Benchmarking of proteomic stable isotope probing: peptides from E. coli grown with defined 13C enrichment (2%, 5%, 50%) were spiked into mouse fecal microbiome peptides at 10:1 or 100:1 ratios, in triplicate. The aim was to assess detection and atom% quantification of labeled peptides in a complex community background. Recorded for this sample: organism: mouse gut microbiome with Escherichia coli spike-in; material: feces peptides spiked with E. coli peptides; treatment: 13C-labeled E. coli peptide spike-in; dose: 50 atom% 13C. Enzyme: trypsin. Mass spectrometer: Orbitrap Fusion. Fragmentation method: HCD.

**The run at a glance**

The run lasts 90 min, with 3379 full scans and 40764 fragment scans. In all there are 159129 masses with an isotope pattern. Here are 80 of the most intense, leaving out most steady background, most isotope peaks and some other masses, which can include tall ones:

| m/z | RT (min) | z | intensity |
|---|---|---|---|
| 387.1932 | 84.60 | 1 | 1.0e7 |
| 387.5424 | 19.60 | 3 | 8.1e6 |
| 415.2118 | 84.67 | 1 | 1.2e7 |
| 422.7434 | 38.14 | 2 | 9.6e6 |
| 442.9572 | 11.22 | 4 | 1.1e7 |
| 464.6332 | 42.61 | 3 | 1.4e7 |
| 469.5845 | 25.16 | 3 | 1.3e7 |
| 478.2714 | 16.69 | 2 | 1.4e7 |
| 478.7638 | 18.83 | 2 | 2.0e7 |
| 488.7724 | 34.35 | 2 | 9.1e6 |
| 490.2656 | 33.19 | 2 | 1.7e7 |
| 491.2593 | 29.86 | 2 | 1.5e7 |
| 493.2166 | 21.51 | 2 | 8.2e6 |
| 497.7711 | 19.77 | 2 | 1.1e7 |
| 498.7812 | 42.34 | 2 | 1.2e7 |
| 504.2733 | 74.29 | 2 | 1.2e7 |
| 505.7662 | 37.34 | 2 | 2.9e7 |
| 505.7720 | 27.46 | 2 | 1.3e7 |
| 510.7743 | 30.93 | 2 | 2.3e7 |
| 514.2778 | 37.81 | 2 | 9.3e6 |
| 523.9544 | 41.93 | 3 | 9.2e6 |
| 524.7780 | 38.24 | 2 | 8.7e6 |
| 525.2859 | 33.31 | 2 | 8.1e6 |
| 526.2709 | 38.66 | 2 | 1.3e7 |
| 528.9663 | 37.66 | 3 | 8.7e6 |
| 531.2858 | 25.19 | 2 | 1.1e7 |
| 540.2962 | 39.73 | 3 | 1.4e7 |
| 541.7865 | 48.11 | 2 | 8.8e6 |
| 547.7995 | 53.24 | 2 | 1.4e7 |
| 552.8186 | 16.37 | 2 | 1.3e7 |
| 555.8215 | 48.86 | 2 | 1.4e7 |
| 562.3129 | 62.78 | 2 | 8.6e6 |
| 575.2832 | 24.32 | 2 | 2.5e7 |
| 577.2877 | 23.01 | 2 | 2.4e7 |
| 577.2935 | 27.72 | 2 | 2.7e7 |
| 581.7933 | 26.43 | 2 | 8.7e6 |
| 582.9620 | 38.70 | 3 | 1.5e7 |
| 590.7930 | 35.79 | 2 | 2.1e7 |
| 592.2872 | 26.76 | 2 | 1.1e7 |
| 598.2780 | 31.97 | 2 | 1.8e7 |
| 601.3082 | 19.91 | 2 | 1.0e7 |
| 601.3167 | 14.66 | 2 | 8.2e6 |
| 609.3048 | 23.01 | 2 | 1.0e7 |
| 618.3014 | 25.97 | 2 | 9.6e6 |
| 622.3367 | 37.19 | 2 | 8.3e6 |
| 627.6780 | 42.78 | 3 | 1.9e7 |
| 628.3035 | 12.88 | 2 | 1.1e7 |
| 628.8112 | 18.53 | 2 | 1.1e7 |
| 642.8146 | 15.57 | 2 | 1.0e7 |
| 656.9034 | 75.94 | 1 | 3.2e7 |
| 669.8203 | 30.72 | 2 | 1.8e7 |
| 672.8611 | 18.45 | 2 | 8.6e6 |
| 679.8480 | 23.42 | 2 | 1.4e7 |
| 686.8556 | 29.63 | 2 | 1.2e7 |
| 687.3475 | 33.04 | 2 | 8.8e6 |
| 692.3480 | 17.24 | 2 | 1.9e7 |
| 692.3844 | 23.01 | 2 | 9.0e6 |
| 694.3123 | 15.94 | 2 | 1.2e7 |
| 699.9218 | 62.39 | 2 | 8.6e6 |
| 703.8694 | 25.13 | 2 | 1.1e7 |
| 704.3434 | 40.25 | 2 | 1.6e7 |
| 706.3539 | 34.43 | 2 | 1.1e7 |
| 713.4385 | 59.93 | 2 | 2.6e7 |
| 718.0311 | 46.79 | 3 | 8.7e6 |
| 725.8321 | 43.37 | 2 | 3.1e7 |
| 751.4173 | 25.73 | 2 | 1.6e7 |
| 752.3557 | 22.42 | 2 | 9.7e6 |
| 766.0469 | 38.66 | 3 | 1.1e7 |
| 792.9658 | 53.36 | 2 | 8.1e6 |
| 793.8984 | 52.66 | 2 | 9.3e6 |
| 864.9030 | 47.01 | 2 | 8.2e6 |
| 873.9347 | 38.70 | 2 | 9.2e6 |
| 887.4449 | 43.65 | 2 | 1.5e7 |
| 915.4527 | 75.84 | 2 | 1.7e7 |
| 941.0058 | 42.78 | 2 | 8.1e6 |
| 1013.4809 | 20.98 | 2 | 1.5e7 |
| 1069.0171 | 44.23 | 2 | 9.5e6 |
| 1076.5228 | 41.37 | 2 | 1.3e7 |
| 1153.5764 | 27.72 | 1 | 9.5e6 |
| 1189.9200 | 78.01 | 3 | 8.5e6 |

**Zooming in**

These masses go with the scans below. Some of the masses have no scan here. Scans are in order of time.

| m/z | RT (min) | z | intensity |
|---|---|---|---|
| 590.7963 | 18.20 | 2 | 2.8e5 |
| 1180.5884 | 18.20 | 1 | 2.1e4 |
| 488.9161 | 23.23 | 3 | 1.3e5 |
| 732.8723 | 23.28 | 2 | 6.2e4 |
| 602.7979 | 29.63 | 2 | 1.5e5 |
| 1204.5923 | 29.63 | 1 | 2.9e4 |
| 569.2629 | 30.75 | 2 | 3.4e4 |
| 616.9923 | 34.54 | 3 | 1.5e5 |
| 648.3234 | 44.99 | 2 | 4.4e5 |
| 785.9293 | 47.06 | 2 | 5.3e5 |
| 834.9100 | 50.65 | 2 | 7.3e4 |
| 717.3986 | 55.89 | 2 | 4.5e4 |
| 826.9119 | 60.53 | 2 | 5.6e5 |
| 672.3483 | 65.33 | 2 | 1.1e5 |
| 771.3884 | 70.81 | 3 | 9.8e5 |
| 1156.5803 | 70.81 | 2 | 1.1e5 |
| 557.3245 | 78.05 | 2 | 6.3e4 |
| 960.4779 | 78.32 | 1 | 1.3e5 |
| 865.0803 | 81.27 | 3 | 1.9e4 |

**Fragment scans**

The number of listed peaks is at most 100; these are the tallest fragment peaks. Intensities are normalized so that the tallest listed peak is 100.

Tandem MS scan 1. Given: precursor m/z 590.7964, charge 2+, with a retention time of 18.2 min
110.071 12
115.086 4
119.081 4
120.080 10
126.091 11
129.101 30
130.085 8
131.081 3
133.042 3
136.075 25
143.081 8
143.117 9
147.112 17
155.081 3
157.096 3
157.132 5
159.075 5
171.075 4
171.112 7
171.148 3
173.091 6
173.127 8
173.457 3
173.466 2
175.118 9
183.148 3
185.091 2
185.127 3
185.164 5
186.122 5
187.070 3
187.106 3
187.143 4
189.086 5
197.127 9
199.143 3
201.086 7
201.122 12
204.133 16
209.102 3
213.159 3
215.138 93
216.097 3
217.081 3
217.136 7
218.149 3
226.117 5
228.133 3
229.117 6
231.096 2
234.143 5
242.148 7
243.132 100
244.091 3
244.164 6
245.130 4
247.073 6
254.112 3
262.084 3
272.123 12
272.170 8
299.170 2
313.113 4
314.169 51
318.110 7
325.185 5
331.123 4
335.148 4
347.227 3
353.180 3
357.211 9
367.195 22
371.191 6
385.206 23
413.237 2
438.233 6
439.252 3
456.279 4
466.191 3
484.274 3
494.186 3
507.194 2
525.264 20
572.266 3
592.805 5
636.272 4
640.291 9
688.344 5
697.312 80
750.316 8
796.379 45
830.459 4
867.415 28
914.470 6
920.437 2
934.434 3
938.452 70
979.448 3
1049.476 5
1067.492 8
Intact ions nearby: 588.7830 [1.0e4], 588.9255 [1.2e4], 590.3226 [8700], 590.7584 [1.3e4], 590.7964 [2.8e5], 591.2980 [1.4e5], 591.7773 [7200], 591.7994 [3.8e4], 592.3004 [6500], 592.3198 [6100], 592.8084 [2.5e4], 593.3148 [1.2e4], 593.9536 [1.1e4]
Ranking: {"LEAAVGDSAYGK": "99%"}
Ions assigned: 115.086 (int(AA-28)), 129.101 (y1-18), 130.085 (y1-17), 131.081 (int(SA-28)), 136.075 (imm. Y), 143.081 (int(AA)), 143.117 (int(AV-28)), 147.112 (y1), 157.096 (int(VG)), 159.075 (int(SA)), 171.112 (int(AV)), 173.091 (int(EA-28)), 186.122 (y2-18), 187.106 (y2-17), 201.086 (int(EA)), 204.133 (y2), 215.138 (a2), 228.133 (int(AVG)), 242.148 (int(AAV)), 243.132 (b2), 254.112 (int(EAA-18)), 272.123 (int(EAA)), 299.170 (int(AAVG)), 314.169 (b3), 331.123 (int(GDSA)), 357.211 (a4), 367.195 (y3), 371.191 (int(EAAV)), 385.206 (b4), 438.233 (y4), 456.279 (a5), 484.274 (b5), 525.264 (y5), 640.291 (y6), 697.312 (y7), 796.379 (y8), 867.415 (y9), 920.437 (y10-18), 938.452 (y10), 1049.476 (y11-18), 1067.492 (y11)

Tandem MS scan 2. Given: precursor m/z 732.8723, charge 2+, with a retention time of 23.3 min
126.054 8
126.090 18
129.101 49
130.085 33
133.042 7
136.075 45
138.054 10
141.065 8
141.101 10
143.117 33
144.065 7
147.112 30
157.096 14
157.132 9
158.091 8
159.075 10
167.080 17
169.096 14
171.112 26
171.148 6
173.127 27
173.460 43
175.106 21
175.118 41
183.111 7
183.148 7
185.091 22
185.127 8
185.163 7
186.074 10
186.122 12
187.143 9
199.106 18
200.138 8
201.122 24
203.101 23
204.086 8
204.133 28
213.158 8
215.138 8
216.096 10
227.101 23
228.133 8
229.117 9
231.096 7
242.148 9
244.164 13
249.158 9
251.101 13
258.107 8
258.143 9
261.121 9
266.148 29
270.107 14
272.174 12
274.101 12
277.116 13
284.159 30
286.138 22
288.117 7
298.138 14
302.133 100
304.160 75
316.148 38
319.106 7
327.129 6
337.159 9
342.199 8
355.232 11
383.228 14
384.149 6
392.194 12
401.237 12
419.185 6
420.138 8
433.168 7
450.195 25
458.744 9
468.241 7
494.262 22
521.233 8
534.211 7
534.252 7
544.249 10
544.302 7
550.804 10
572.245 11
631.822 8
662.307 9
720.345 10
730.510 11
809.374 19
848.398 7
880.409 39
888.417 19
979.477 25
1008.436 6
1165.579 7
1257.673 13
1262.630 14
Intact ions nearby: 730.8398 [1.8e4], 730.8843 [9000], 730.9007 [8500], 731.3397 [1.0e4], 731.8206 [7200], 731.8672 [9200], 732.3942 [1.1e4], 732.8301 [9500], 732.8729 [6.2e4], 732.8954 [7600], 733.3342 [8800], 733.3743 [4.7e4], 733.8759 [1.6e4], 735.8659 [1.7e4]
Ranking: {"TTPSVVAFKDDER": "99%"}
Ions assigned: 158.091 (y1-17), 175.106 (a2), 175.118 (y1), 185.091 (b2-18), 203.101 (b2), 266.148 (int(PSV-18)), 284.159 (int(PSV)), 286.138 (int(TPS)), 304.160 (y2), 383.228 (int(PSVV)), 419.185 (y3), 468.241 (b5-18), 534.211 (y4), 631.822 (y11^2+), 662.307 (y5), 809.374 (y6), 880.409 (y7), 979.477 (y8), 1165.579 (y10), 1262.630 (y11)

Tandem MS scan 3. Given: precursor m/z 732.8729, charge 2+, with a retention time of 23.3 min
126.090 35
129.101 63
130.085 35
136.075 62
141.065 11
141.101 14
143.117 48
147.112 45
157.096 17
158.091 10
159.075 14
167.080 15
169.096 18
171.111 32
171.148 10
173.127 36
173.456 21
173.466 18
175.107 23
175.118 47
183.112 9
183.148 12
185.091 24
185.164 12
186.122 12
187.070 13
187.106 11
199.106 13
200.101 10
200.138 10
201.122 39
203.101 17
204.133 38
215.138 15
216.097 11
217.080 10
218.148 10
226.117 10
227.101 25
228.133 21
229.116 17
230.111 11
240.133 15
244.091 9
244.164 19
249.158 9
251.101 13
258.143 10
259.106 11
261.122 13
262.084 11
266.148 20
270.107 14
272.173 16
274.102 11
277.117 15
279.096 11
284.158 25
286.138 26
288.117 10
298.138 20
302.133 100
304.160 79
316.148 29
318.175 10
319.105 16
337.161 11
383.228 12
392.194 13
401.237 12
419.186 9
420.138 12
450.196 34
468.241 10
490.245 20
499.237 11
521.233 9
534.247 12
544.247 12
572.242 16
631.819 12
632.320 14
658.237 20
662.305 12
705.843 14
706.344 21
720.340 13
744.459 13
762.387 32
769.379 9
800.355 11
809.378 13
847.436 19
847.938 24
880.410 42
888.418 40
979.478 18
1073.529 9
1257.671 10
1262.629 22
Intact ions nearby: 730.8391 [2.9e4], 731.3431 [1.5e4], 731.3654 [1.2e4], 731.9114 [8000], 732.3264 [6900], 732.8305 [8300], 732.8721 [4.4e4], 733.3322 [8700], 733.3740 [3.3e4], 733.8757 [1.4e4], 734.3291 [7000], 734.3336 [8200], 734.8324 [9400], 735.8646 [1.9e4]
Same precursor as scan 2 and at about the same time. The peaks in common include scan 2's y2, y3, y5, y6, y7, y8, y11 and y11^2+.
Ranking: {"TTPSVVAFKDDER": "99%"}
Ions assigned: 158.091 (y1-17), 175.107 (a2), 175.118 (y1), 185.091 (b2-18), 203.101 (b2), 304.160 (y2), 419.186 (y3), 468.241 (b5-18), 490.245 (y8^2+), 631.819 (y11^2+), 632.320 (y11^2+ isotope), 662.305 (y5), 809.378 (y6), 880.410 (y7), 979.478 (y8), 1262.629 (y11)

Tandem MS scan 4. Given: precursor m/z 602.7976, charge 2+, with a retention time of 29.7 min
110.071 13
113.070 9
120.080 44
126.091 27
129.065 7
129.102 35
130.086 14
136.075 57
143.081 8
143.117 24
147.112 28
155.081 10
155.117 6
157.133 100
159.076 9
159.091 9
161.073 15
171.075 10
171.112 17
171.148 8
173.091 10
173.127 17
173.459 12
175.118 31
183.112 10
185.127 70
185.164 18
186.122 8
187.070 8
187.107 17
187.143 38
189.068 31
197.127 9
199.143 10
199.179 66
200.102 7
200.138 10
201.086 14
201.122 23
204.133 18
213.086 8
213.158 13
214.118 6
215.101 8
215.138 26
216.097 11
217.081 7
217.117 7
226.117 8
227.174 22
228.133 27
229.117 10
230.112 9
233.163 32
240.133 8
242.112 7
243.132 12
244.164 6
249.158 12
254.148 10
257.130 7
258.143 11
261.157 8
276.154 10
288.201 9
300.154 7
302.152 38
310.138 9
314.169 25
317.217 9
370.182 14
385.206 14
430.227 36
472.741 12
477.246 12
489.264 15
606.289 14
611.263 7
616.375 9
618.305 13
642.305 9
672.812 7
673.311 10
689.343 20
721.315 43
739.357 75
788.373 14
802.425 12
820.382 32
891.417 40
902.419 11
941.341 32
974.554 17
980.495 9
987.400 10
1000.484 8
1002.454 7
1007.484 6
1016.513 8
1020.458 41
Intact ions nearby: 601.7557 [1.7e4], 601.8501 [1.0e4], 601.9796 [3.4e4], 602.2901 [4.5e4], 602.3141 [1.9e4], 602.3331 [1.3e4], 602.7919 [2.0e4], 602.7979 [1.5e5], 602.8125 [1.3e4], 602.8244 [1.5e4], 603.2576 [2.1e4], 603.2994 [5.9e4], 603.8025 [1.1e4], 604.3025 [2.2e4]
Ranking: {"ALEAVDEC[+57.0215]LGK": "99%"}
Ions assigned: 129.102 (y1-18), 130.086 (y1-17), 147.112 (y1), 157.133 (a2), 185.127 (b2), 186.122 (y2-18), 187.107 (y2-17), 204.133 (y2), 300.154 (int(EAV)), 314.169 (b3), 317.217 (y3), 385.206 (b4), 477.246 (y4), 606.289 (y5), 721.315 (y6), 820.382 (y7), 891.417 (y8), 1002.454 (y9-18), 1020.458 (y9)

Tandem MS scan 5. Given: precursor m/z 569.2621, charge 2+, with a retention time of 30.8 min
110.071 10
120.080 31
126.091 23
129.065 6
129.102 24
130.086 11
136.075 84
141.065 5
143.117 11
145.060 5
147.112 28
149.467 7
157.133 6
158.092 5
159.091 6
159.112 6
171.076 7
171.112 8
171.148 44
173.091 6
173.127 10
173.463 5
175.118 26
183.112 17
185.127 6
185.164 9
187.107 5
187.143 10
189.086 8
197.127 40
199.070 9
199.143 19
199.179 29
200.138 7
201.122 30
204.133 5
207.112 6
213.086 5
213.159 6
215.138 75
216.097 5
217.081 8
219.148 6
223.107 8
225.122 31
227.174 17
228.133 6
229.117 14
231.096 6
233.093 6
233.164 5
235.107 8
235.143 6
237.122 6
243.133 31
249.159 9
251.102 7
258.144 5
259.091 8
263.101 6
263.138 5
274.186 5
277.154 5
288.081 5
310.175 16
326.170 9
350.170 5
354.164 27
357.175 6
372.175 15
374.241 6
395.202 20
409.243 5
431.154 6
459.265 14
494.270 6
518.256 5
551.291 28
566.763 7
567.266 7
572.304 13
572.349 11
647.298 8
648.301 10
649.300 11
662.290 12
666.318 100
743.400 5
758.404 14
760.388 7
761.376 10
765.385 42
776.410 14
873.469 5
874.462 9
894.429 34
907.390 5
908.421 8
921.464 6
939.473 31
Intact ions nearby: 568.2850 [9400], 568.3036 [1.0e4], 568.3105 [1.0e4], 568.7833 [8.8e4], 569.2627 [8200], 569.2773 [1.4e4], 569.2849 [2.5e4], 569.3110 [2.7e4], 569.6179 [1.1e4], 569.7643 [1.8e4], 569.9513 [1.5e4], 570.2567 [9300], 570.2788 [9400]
Ranking: {"DGDDYILNGR": "50%"}
Ions assigned: 136.075 (imm. Y), 145.060 (a2), 158.092 (y1-17), 175.118 (y1), 288.081 (b3), 459.265 (y4), 572.349 (y5)

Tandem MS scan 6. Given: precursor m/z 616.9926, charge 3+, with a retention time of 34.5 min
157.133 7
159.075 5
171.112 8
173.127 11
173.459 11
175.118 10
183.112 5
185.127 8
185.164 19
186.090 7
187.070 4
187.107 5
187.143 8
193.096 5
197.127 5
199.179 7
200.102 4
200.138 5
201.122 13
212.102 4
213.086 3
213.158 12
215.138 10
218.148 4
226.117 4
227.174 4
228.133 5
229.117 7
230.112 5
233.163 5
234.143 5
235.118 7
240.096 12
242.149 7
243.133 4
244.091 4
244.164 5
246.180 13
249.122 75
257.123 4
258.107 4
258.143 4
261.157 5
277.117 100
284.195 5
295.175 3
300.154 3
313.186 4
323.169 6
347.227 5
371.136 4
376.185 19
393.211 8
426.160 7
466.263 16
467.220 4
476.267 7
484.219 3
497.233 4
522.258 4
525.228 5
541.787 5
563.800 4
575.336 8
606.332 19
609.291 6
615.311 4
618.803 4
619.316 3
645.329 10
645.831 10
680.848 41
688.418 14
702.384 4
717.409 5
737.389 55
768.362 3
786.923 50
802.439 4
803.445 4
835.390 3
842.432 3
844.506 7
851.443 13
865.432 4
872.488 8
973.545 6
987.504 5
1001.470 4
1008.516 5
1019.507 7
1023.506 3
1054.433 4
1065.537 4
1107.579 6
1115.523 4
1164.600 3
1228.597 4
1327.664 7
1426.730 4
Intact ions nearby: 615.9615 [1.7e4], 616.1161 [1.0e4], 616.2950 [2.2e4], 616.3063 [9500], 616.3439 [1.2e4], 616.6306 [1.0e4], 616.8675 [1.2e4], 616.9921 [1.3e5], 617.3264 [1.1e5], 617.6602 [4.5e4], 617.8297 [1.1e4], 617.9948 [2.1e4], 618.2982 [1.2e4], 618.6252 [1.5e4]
Ranking: none found

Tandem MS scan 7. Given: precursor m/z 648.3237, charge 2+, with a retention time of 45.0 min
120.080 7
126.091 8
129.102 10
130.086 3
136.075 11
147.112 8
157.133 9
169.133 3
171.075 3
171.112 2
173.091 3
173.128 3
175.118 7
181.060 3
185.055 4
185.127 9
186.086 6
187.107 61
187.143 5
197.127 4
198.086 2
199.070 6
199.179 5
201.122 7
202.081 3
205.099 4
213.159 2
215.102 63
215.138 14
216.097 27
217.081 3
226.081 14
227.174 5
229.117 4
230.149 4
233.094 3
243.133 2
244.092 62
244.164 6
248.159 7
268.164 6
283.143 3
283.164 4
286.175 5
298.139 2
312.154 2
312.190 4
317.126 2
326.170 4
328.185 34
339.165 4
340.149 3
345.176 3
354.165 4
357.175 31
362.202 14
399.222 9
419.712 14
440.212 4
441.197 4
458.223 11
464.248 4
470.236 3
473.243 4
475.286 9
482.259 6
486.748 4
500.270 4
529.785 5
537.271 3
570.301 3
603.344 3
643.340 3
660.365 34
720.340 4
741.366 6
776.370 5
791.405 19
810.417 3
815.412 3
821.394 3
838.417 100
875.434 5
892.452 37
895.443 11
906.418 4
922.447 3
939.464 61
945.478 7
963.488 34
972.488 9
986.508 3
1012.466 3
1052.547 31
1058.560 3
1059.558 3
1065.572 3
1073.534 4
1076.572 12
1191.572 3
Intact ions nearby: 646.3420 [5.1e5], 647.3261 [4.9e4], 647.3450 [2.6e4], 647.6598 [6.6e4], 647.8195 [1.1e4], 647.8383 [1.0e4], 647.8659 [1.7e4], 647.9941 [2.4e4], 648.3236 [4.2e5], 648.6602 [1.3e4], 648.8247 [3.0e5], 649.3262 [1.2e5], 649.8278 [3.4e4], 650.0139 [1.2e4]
Ranking: {"NEITPGNFTFR": "99%"}
Ions assigned: 120.080 (imm. F), 175.118 (y1), 216.097 (a2), 226.081 (b2-18), 244.092 (b2), 312.190 (int(ITP)), 339.165 (b3-18), 340.149 (b3-17), 357.175 (b3), 419.712 (y7^2+), 440.212 (b4-18), 441.197 (b4-17), 458.223 (b4), 470.236 (y8^2+), 570.301 (y4), 741.366 (y6), 821.394 (y7-17), 838.417 (y7), 939.464 (y8), 1052.547 (y9)

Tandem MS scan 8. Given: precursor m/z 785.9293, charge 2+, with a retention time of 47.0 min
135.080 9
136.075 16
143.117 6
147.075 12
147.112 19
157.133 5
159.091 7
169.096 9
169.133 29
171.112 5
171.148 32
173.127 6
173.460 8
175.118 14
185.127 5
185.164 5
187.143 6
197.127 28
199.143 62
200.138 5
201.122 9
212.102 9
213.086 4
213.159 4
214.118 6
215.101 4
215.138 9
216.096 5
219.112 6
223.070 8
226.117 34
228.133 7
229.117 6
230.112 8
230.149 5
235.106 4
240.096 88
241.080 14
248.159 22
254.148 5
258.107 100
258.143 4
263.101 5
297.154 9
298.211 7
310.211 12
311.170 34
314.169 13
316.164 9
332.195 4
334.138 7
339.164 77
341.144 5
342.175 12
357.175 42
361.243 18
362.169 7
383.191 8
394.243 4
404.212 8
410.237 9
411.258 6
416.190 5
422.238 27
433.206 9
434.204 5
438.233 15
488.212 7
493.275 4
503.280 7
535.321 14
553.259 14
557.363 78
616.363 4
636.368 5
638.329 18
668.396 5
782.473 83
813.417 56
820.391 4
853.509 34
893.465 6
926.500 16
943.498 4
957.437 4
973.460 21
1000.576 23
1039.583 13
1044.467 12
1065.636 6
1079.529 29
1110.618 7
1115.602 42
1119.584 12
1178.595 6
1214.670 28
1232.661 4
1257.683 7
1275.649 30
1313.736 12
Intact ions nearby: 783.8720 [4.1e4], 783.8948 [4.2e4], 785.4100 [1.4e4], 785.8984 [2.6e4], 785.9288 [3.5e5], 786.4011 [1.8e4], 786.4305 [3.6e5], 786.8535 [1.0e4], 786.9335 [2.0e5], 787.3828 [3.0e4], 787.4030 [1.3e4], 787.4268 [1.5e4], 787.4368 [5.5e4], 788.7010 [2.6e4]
Ranking: {"EVQVDFAPQPVITK": "75%"}
Ions assigned: 147.112 (y1), 201.122 (a2), 229.117 (b2), 230.149 (y2-18), 248.159 (y2), 297.154 (int(APQ)), 310.211 (int(PVI)), 316.164 (int(FAP)), 334.138 (int(DFA)), 339.164 (b3-18), 357.175 (b3), 361.243 (y3), 362.169 (int(VDF)), 411.258 (int(PVIT)), 422.238 (int(PQPV)), 433.206 (int(VDFA)), 438.233 (b4-18), 535.321 (int(PQPVI)), 553.259 (b5-18), 557.363 (y5), 636.368 (int(PQPVIT)), 668.396 (y6-17), 782.473 (y7), 853.509 (y8), 1000.576 (y9), 1115.602 (y10), 1214.670 (y11)

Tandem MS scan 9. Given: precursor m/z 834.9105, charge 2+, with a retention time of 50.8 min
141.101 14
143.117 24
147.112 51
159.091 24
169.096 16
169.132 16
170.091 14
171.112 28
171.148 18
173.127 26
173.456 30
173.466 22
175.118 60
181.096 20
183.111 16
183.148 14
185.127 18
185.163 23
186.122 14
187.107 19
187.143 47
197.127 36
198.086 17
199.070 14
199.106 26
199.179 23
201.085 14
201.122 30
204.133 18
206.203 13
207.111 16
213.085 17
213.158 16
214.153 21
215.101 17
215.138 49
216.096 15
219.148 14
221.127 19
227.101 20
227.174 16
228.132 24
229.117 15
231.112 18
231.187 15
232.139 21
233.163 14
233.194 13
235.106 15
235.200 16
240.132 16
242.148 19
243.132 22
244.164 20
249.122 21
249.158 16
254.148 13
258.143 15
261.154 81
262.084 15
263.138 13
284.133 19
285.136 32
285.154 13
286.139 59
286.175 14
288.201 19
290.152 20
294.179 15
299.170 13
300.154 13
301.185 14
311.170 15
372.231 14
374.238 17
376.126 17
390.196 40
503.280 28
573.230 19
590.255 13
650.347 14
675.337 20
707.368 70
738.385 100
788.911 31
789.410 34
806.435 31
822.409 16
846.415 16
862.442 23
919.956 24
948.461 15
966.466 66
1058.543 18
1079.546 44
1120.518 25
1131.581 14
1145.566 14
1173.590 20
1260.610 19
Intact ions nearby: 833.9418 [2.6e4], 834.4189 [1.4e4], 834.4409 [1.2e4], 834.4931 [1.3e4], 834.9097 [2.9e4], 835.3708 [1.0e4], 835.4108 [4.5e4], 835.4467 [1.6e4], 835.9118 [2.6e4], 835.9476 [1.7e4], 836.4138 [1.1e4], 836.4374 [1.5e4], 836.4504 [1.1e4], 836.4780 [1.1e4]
Ranking: {"ITNNM[+15.9949]IC[+57.0215]VGFLEGGK": "99%"}
Ions assigned: 147.112 (y1), 186.122 (y2-18), 187.107 (y2-17), 187.143 (a2), 197.127 (b2-18), 204.133 (y2), 215.138 (b2), 261.154 (y3), 300.154 (int(LEG)), 301.185 (a3), 311.170 (b3-18), 376.126 (int(NNM[+15.9949])), 390.196 (y4), 503.280 (y5), 573.230 (b5-17), 590.255 (b5), 650.347 (y6), 707.368 (y7), 789.410 (y8-17), 806.435 (y8), 948.461 (y9-18), 966.466 (y9), 1079.546 (y10)

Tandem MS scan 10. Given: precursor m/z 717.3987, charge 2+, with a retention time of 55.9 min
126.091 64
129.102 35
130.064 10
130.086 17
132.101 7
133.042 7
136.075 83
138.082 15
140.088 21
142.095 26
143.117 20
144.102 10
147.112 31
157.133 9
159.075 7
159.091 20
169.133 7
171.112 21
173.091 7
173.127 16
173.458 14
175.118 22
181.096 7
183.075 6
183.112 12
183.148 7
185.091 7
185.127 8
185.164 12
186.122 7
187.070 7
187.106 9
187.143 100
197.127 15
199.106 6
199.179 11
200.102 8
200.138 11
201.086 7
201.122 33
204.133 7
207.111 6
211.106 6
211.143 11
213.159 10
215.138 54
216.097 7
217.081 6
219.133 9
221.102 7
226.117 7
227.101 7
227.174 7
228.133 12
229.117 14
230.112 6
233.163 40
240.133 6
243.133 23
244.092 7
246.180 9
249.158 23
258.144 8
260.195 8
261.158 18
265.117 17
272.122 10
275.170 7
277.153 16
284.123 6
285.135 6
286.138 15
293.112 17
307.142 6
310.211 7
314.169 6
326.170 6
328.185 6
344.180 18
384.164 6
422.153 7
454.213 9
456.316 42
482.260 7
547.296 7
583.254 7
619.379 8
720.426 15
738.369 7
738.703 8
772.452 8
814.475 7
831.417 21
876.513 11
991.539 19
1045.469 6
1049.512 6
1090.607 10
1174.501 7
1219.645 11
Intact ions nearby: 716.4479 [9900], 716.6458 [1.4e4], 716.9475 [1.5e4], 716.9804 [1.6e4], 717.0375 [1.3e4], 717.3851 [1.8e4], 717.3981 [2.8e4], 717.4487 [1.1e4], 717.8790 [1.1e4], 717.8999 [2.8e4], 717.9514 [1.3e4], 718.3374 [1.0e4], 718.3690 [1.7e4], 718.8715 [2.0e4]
Ranking: {"TIEVDGVTYPLVK": "99%"}
Ions assigned: 129.102 (y1-18), 130.086 (y1-17), 136.075 (imm. Y), 147.112 (y1), 187.143 (a2), 197.127 (b2-18), 215.138 (b2), 240.133 (int(GVT-18)), 246.180 (y2), 258.144 (int(GVT)), 272.122 (int(VDG)), 310.211 (int(PLV)), 326.170 (b3-18), 344.180 (b3), 456.316 (y4), 619.379 (y5), 720.426 (y6), 876.513 (y8), 991.539 (y9), 1090.607 (y10), 1219.645 (y11)

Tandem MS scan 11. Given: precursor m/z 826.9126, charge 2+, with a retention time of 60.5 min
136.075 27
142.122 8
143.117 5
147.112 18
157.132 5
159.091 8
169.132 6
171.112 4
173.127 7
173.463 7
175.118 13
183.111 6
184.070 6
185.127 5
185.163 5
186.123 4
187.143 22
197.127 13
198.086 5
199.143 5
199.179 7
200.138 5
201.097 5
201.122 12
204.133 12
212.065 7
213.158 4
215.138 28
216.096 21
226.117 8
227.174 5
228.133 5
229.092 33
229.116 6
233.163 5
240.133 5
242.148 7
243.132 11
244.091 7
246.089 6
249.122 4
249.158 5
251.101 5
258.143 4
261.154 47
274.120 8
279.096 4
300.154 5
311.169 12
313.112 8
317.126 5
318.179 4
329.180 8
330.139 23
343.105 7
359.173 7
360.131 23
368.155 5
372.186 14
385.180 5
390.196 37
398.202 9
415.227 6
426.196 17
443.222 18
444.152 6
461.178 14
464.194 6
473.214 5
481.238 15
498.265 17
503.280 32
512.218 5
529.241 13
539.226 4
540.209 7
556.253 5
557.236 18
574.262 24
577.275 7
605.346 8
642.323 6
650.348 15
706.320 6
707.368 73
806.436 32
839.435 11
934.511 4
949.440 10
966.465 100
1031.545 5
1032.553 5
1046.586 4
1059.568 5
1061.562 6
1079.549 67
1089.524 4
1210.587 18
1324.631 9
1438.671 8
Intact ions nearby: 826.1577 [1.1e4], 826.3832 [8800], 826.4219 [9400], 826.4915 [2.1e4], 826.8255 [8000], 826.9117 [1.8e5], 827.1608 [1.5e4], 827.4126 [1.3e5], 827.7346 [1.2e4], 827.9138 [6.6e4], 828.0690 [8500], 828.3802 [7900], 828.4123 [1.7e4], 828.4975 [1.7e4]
Relative to scan 9, this peptide measures about 16.00 Da lighter. Recurring here: that scan's y3, y4, y5, y6, y7, y8, y9 and y10. Shifted by that mass: scan 9's b5 to 574.262.
Ranking: {"ITNNMIC[+57.0215]VGFLEGGK": "99%"}
Ions assigned: 147.112 (y1), 186.123 (y2-18), 187.143 (a2), 197.127 (b2-18), 198.086 (int(TN-18)), 201.097 (int(NN-28)), 204.133 (y2), 215.138 (b2), 216.096 (int(TN)), 229.092 (int(NN)), 243.132 (int(LE)), 244.091 (int(EGG)), 246.089 (int(NM)), 261.154 (y3), 274.120 (int(IC[+57.0215])), 300.154 (int(LEG)), 311.169 (b3-18), 317.126 (int(C[+57.0215]VG)), 318.179 (int(GFL)), 329.180 (b3), 330.139 (int(TNN)), 359.173 (int(NMI)), 360.131 (int(NNM)), 372.186 (y4-18), 390.196 (y4), 415.227 (a4), 426.196 (b4-17), 443.222 (b4), 461.178 (int(TNNM)), 464.194 (int(C[+57.0215]VGF)), 473.214 (int(NNMI)), 503.280 (y5), 556.253 (b5-18), 557.236 (b5-17), 574.262 (b5), 650.348 (y6), 707.368 (y7), 806.436 (y8), 949.440 (y9-17), 966.465 (y9), 1079.549 (y10), 1210.587 (y11), 1324.631 (y12), 1438.671 (y13)

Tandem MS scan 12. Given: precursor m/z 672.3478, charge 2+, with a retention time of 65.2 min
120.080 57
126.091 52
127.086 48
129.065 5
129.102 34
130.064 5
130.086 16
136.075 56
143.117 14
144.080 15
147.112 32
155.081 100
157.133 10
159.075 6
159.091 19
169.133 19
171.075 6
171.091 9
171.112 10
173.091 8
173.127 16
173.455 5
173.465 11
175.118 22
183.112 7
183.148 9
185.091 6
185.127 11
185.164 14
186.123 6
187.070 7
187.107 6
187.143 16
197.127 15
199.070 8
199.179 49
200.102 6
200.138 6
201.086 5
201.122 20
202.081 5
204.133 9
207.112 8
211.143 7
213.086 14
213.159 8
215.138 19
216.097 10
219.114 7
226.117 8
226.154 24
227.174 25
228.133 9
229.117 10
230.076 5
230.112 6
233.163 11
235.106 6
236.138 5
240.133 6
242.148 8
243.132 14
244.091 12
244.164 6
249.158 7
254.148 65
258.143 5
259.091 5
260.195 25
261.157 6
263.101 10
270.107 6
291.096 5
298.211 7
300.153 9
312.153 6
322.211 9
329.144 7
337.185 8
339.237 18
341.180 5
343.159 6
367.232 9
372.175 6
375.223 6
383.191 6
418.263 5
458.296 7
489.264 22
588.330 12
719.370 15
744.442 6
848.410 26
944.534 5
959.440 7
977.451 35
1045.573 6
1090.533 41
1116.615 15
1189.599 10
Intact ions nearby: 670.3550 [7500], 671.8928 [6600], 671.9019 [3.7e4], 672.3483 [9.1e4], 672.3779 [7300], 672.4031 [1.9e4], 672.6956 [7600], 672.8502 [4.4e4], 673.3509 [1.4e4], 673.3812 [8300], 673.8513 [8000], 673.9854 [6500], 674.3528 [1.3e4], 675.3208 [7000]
Ranking: {"GPVLEEMVNDLK": "99%"}
Ions assigned: 127.086 (a2), 129.102 (y1-18), 130.086 (y1-17), 147.112 (y1), 155.081 (b2), 226.154 (a3), 236.138 (b3-18), 254.148 (b3), 260.195 (y2), 329.144 (int(VND)), 339.237 (a4), 343.159 (int(NDL)), 367.232 (b4), 372.175 (int(LEE)), 375.223 (y3), 489.264 (y4), 588.330 (y5), 719.370 (y6), 848.410 (y7), 959.440 (y8-18), 977.451 (y8), 1090.533 (y9), 1189.599 (y10)

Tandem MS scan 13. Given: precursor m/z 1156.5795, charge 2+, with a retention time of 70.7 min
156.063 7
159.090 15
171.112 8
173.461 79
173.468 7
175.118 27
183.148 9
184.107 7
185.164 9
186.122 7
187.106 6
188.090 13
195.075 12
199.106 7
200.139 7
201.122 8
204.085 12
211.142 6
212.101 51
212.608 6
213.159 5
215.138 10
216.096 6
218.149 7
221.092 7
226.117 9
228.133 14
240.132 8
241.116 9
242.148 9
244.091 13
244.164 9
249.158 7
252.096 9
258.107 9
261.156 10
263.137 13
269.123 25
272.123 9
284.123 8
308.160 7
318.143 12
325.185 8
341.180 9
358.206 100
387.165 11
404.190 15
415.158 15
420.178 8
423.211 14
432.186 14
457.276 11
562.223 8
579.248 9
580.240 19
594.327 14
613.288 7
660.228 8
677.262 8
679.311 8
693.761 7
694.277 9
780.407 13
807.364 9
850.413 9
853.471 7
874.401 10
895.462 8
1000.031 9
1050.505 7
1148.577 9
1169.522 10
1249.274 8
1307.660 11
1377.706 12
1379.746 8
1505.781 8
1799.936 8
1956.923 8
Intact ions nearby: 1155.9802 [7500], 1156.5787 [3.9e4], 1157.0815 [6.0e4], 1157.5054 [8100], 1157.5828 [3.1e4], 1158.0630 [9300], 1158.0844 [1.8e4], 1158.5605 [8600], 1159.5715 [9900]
Ranking: {"NPGYFDIQAENLGIWHVPNK": "99%"}
Ions assigned: 159.090 (imm. W), 184.107 (a2), 195.075 (b2-17), 212.101 (b2), 252.096 (b3-17), 261.156 (y2), 269.123 (b3), 318.143 (int(PGY)), 341.180 (y3-17), 358.206 (y3), 404.190 (a4), 415.158 (b4-17), 423.211 (int(WHV)), 432.186 (b4), 457.276 (y4), 562.223 (b5-17), 579.248 (b5), 580.240 (int(PGYFD)), 594.327 (y5), 677.262 (b6-17), 694.277 (b6), 780.407 (y6), 807.364 (b7), 1377.706 (y12), 1505.781 (y13)

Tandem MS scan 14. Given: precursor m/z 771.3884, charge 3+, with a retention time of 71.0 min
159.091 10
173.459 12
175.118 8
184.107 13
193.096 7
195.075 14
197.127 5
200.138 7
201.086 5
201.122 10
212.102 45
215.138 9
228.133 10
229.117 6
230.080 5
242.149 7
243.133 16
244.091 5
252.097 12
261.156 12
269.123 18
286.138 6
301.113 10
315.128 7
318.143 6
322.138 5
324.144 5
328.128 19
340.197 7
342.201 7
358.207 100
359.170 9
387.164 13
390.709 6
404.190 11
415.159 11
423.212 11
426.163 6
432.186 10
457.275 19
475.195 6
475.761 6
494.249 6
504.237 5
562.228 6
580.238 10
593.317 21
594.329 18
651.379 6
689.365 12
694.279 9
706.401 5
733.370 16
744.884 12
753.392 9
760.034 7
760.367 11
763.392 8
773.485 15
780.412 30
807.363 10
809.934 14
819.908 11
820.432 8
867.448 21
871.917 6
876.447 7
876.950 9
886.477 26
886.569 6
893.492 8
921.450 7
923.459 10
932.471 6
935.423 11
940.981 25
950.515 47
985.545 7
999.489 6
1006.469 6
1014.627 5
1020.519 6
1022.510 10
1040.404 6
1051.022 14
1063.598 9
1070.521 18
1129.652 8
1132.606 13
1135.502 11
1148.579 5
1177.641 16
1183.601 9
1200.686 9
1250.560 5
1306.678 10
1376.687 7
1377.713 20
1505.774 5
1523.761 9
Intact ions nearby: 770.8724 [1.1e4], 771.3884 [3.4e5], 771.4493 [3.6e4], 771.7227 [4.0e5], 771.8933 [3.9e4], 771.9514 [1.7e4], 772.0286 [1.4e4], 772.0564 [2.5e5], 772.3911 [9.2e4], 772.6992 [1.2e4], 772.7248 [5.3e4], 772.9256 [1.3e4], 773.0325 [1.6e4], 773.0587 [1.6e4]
Same neutral mass as scan 13, at another charge and at about the same time. Recurring here: that scan's b7, y2, y3, y4, y5, y6, y12 and y13.
Ranking: {"NPGYFDIQAENLGIWHVPNK": "99%"}
Ions assigned: 159.091 (imm. W), 184.107 (a2), 195.075 (b2-17), 197.127 (int(VP)), 200.138 (int(NL-28)), 201.086 (int(AE)), 201.122 (int(DI-28)), 212.102 (b2), 228.133 (int(NL)), 229.117 (int(DI)), 242.149 (int(IQ)), 244.091 (int(EN)), 252.097 (b3-17), 261.156 (y2), 269.123 (b3), 315.128 (int(AEN)), 318.143 (int(PGY)), 324.144 (int(WH)), 340.197 (y3-18), 358.207 (y3), 390.709 (y6^2+), 404.190 (a4), 415.159 (b4-17), 423.212 (int(WHV)), 426.163 (int(YFD)), 432.186 (b4), 457.275 (y4), 475.761 (y8^2+), 494.249 (int(GIWH)), 562.228 (b5-17), 580.238 (int(PGYFD)), 594.329 (y5), 689.365 (y12^2+), 694.279 (b6), 733.370 (y19^3+), 744.884 (y13-17^2+), 753.392 (y13^2+), 763.392 (y6-17), 780.412 (y6), 807.363 (b7), 809.934 (y14^2+), 867.448 (y15^2+), 893.492 (y7), 932.471 (y16-17^2+), 935.423 (b8), 940.981 (y16^2+), 950.515 (y8), 1022.510 (y17^2+), 1051.022 (y18^2+), 1063.598 (y9), 1135.502 (b10), 1177.641 (y10), 1306.678 (y11), 1377.713 (y12), 1505.774 (y13)

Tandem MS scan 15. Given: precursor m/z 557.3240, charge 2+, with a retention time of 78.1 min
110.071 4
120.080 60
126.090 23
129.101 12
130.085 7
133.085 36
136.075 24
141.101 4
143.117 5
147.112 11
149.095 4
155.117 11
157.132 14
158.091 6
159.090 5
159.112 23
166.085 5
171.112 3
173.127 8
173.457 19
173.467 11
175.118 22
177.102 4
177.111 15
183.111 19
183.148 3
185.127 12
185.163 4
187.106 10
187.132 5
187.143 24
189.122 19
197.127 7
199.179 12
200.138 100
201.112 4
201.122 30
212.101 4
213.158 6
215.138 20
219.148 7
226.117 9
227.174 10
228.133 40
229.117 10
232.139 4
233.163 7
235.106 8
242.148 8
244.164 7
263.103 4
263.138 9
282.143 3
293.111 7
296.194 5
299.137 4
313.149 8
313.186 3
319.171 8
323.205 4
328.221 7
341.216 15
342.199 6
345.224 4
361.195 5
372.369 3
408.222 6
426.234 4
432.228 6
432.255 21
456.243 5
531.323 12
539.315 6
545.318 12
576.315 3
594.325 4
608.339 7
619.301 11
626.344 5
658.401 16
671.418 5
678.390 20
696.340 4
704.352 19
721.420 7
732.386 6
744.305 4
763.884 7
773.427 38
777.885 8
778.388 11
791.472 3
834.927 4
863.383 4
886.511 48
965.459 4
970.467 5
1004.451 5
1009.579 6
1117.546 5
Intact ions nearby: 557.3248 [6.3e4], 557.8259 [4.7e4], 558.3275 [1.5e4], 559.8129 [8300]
Ranking: {"NLLDLLAWR": "99%"}
Ions assigned: 158.091 (y1-17), 159.090 (imm. W), 175.118 (y1), 200.138 (a2), 228.133 (b2), 323.205 (b3-18), 341.216 (b3), 342.199 (int(LLD)), 361.195 (y2), 456.243 (b4), 545.318 (y4), 658.401 (y5), 773.427 (y6), 886.511 (y7)

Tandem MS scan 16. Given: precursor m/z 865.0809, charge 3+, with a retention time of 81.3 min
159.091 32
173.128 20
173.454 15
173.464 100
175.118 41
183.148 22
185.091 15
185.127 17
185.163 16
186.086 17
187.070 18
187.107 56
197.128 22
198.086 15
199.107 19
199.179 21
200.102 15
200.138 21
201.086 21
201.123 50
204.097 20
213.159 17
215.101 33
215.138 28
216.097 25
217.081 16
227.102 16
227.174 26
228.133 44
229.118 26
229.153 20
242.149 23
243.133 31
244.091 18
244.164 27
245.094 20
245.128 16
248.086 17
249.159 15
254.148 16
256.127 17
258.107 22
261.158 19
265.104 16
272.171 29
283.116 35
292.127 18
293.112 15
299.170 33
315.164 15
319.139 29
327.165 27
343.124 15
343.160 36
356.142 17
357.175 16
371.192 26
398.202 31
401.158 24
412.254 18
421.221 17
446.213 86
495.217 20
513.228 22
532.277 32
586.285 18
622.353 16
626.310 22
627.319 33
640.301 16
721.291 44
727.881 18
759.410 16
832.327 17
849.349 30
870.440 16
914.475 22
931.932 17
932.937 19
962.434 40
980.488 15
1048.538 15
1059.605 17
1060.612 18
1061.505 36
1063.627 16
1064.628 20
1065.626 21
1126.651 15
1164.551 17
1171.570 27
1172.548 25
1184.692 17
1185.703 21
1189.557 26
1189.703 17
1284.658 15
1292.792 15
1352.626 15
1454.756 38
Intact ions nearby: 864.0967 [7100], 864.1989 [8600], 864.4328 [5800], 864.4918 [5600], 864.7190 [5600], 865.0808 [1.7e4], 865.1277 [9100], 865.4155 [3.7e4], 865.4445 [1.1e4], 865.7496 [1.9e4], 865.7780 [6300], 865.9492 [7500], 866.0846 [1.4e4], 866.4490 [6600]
Ranking: {"DVQSTLSPGDQLYQVIQSWEHY": "90%"}
Ions assigned: 159.091 (imm. W), 187.107 (a2), 215.101 (b2), 315.164 (a3), 319.139 (y2), 343.160 (b3), 357.175 (int(DQL)), 513.228 (b5-18), 586.285 (y9-18^2+), 626.310 (b6-18), 721.291 (y5), 832.327 (y6-17), 849.349 (y6), 931.932 (y15^2+), 962.434 (y7), 1061.505 (y8), 1189.557 (y9), 1352.626 (y10)

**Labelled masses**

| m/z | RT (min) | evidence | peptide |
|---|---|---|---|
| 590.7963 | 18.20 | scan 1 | LEAAVGDSAYGK |
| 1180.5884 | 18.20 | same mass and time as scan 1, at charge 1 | LEAAVGDSAYGK |
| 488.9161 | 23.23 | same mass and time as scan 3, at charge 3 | TTPSVVAFKDDER |
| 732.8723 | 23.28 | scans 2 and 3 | TTPSVVAFKDDER |
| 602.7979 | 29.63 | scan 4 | ALEAVDEC[+57.0215]LGK |
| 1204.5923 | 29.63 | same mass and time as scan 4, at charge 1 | ALEAVDEC[+57.0215]LGK |
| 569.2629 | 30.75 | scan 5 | DGDDYILNGR (uncertain) |
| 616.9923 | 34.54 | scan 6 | unknown |
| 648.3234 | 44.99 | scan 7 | NEITPGNFTFR |
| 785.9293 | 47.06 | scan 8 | EVQVDFAPQPVITK (uncertain) |
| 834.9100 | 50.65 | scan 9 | ITNNM[+15.9949]IC[+57.0215]VGFLEGGK |
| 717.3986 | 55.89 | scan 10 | TIEVDGVTYPLVK |
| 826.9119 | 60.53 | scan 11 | ITNNMIC[+57.0215]VGFLEGGK |
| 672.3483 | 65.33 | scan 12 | GPVLEEMVNDLK |
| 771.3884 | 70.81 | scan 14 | NPGYFDIQAENLGIWHVPNK |
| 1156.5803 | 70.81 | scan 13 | NPGYFDIQAENLGIWHVPNK |
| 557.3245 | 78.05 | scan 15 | NLLDLLAWR |
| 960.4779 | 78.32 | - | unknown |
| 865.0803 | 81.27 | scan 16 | DVQSTLSPGDQLYQVIQSWEHY |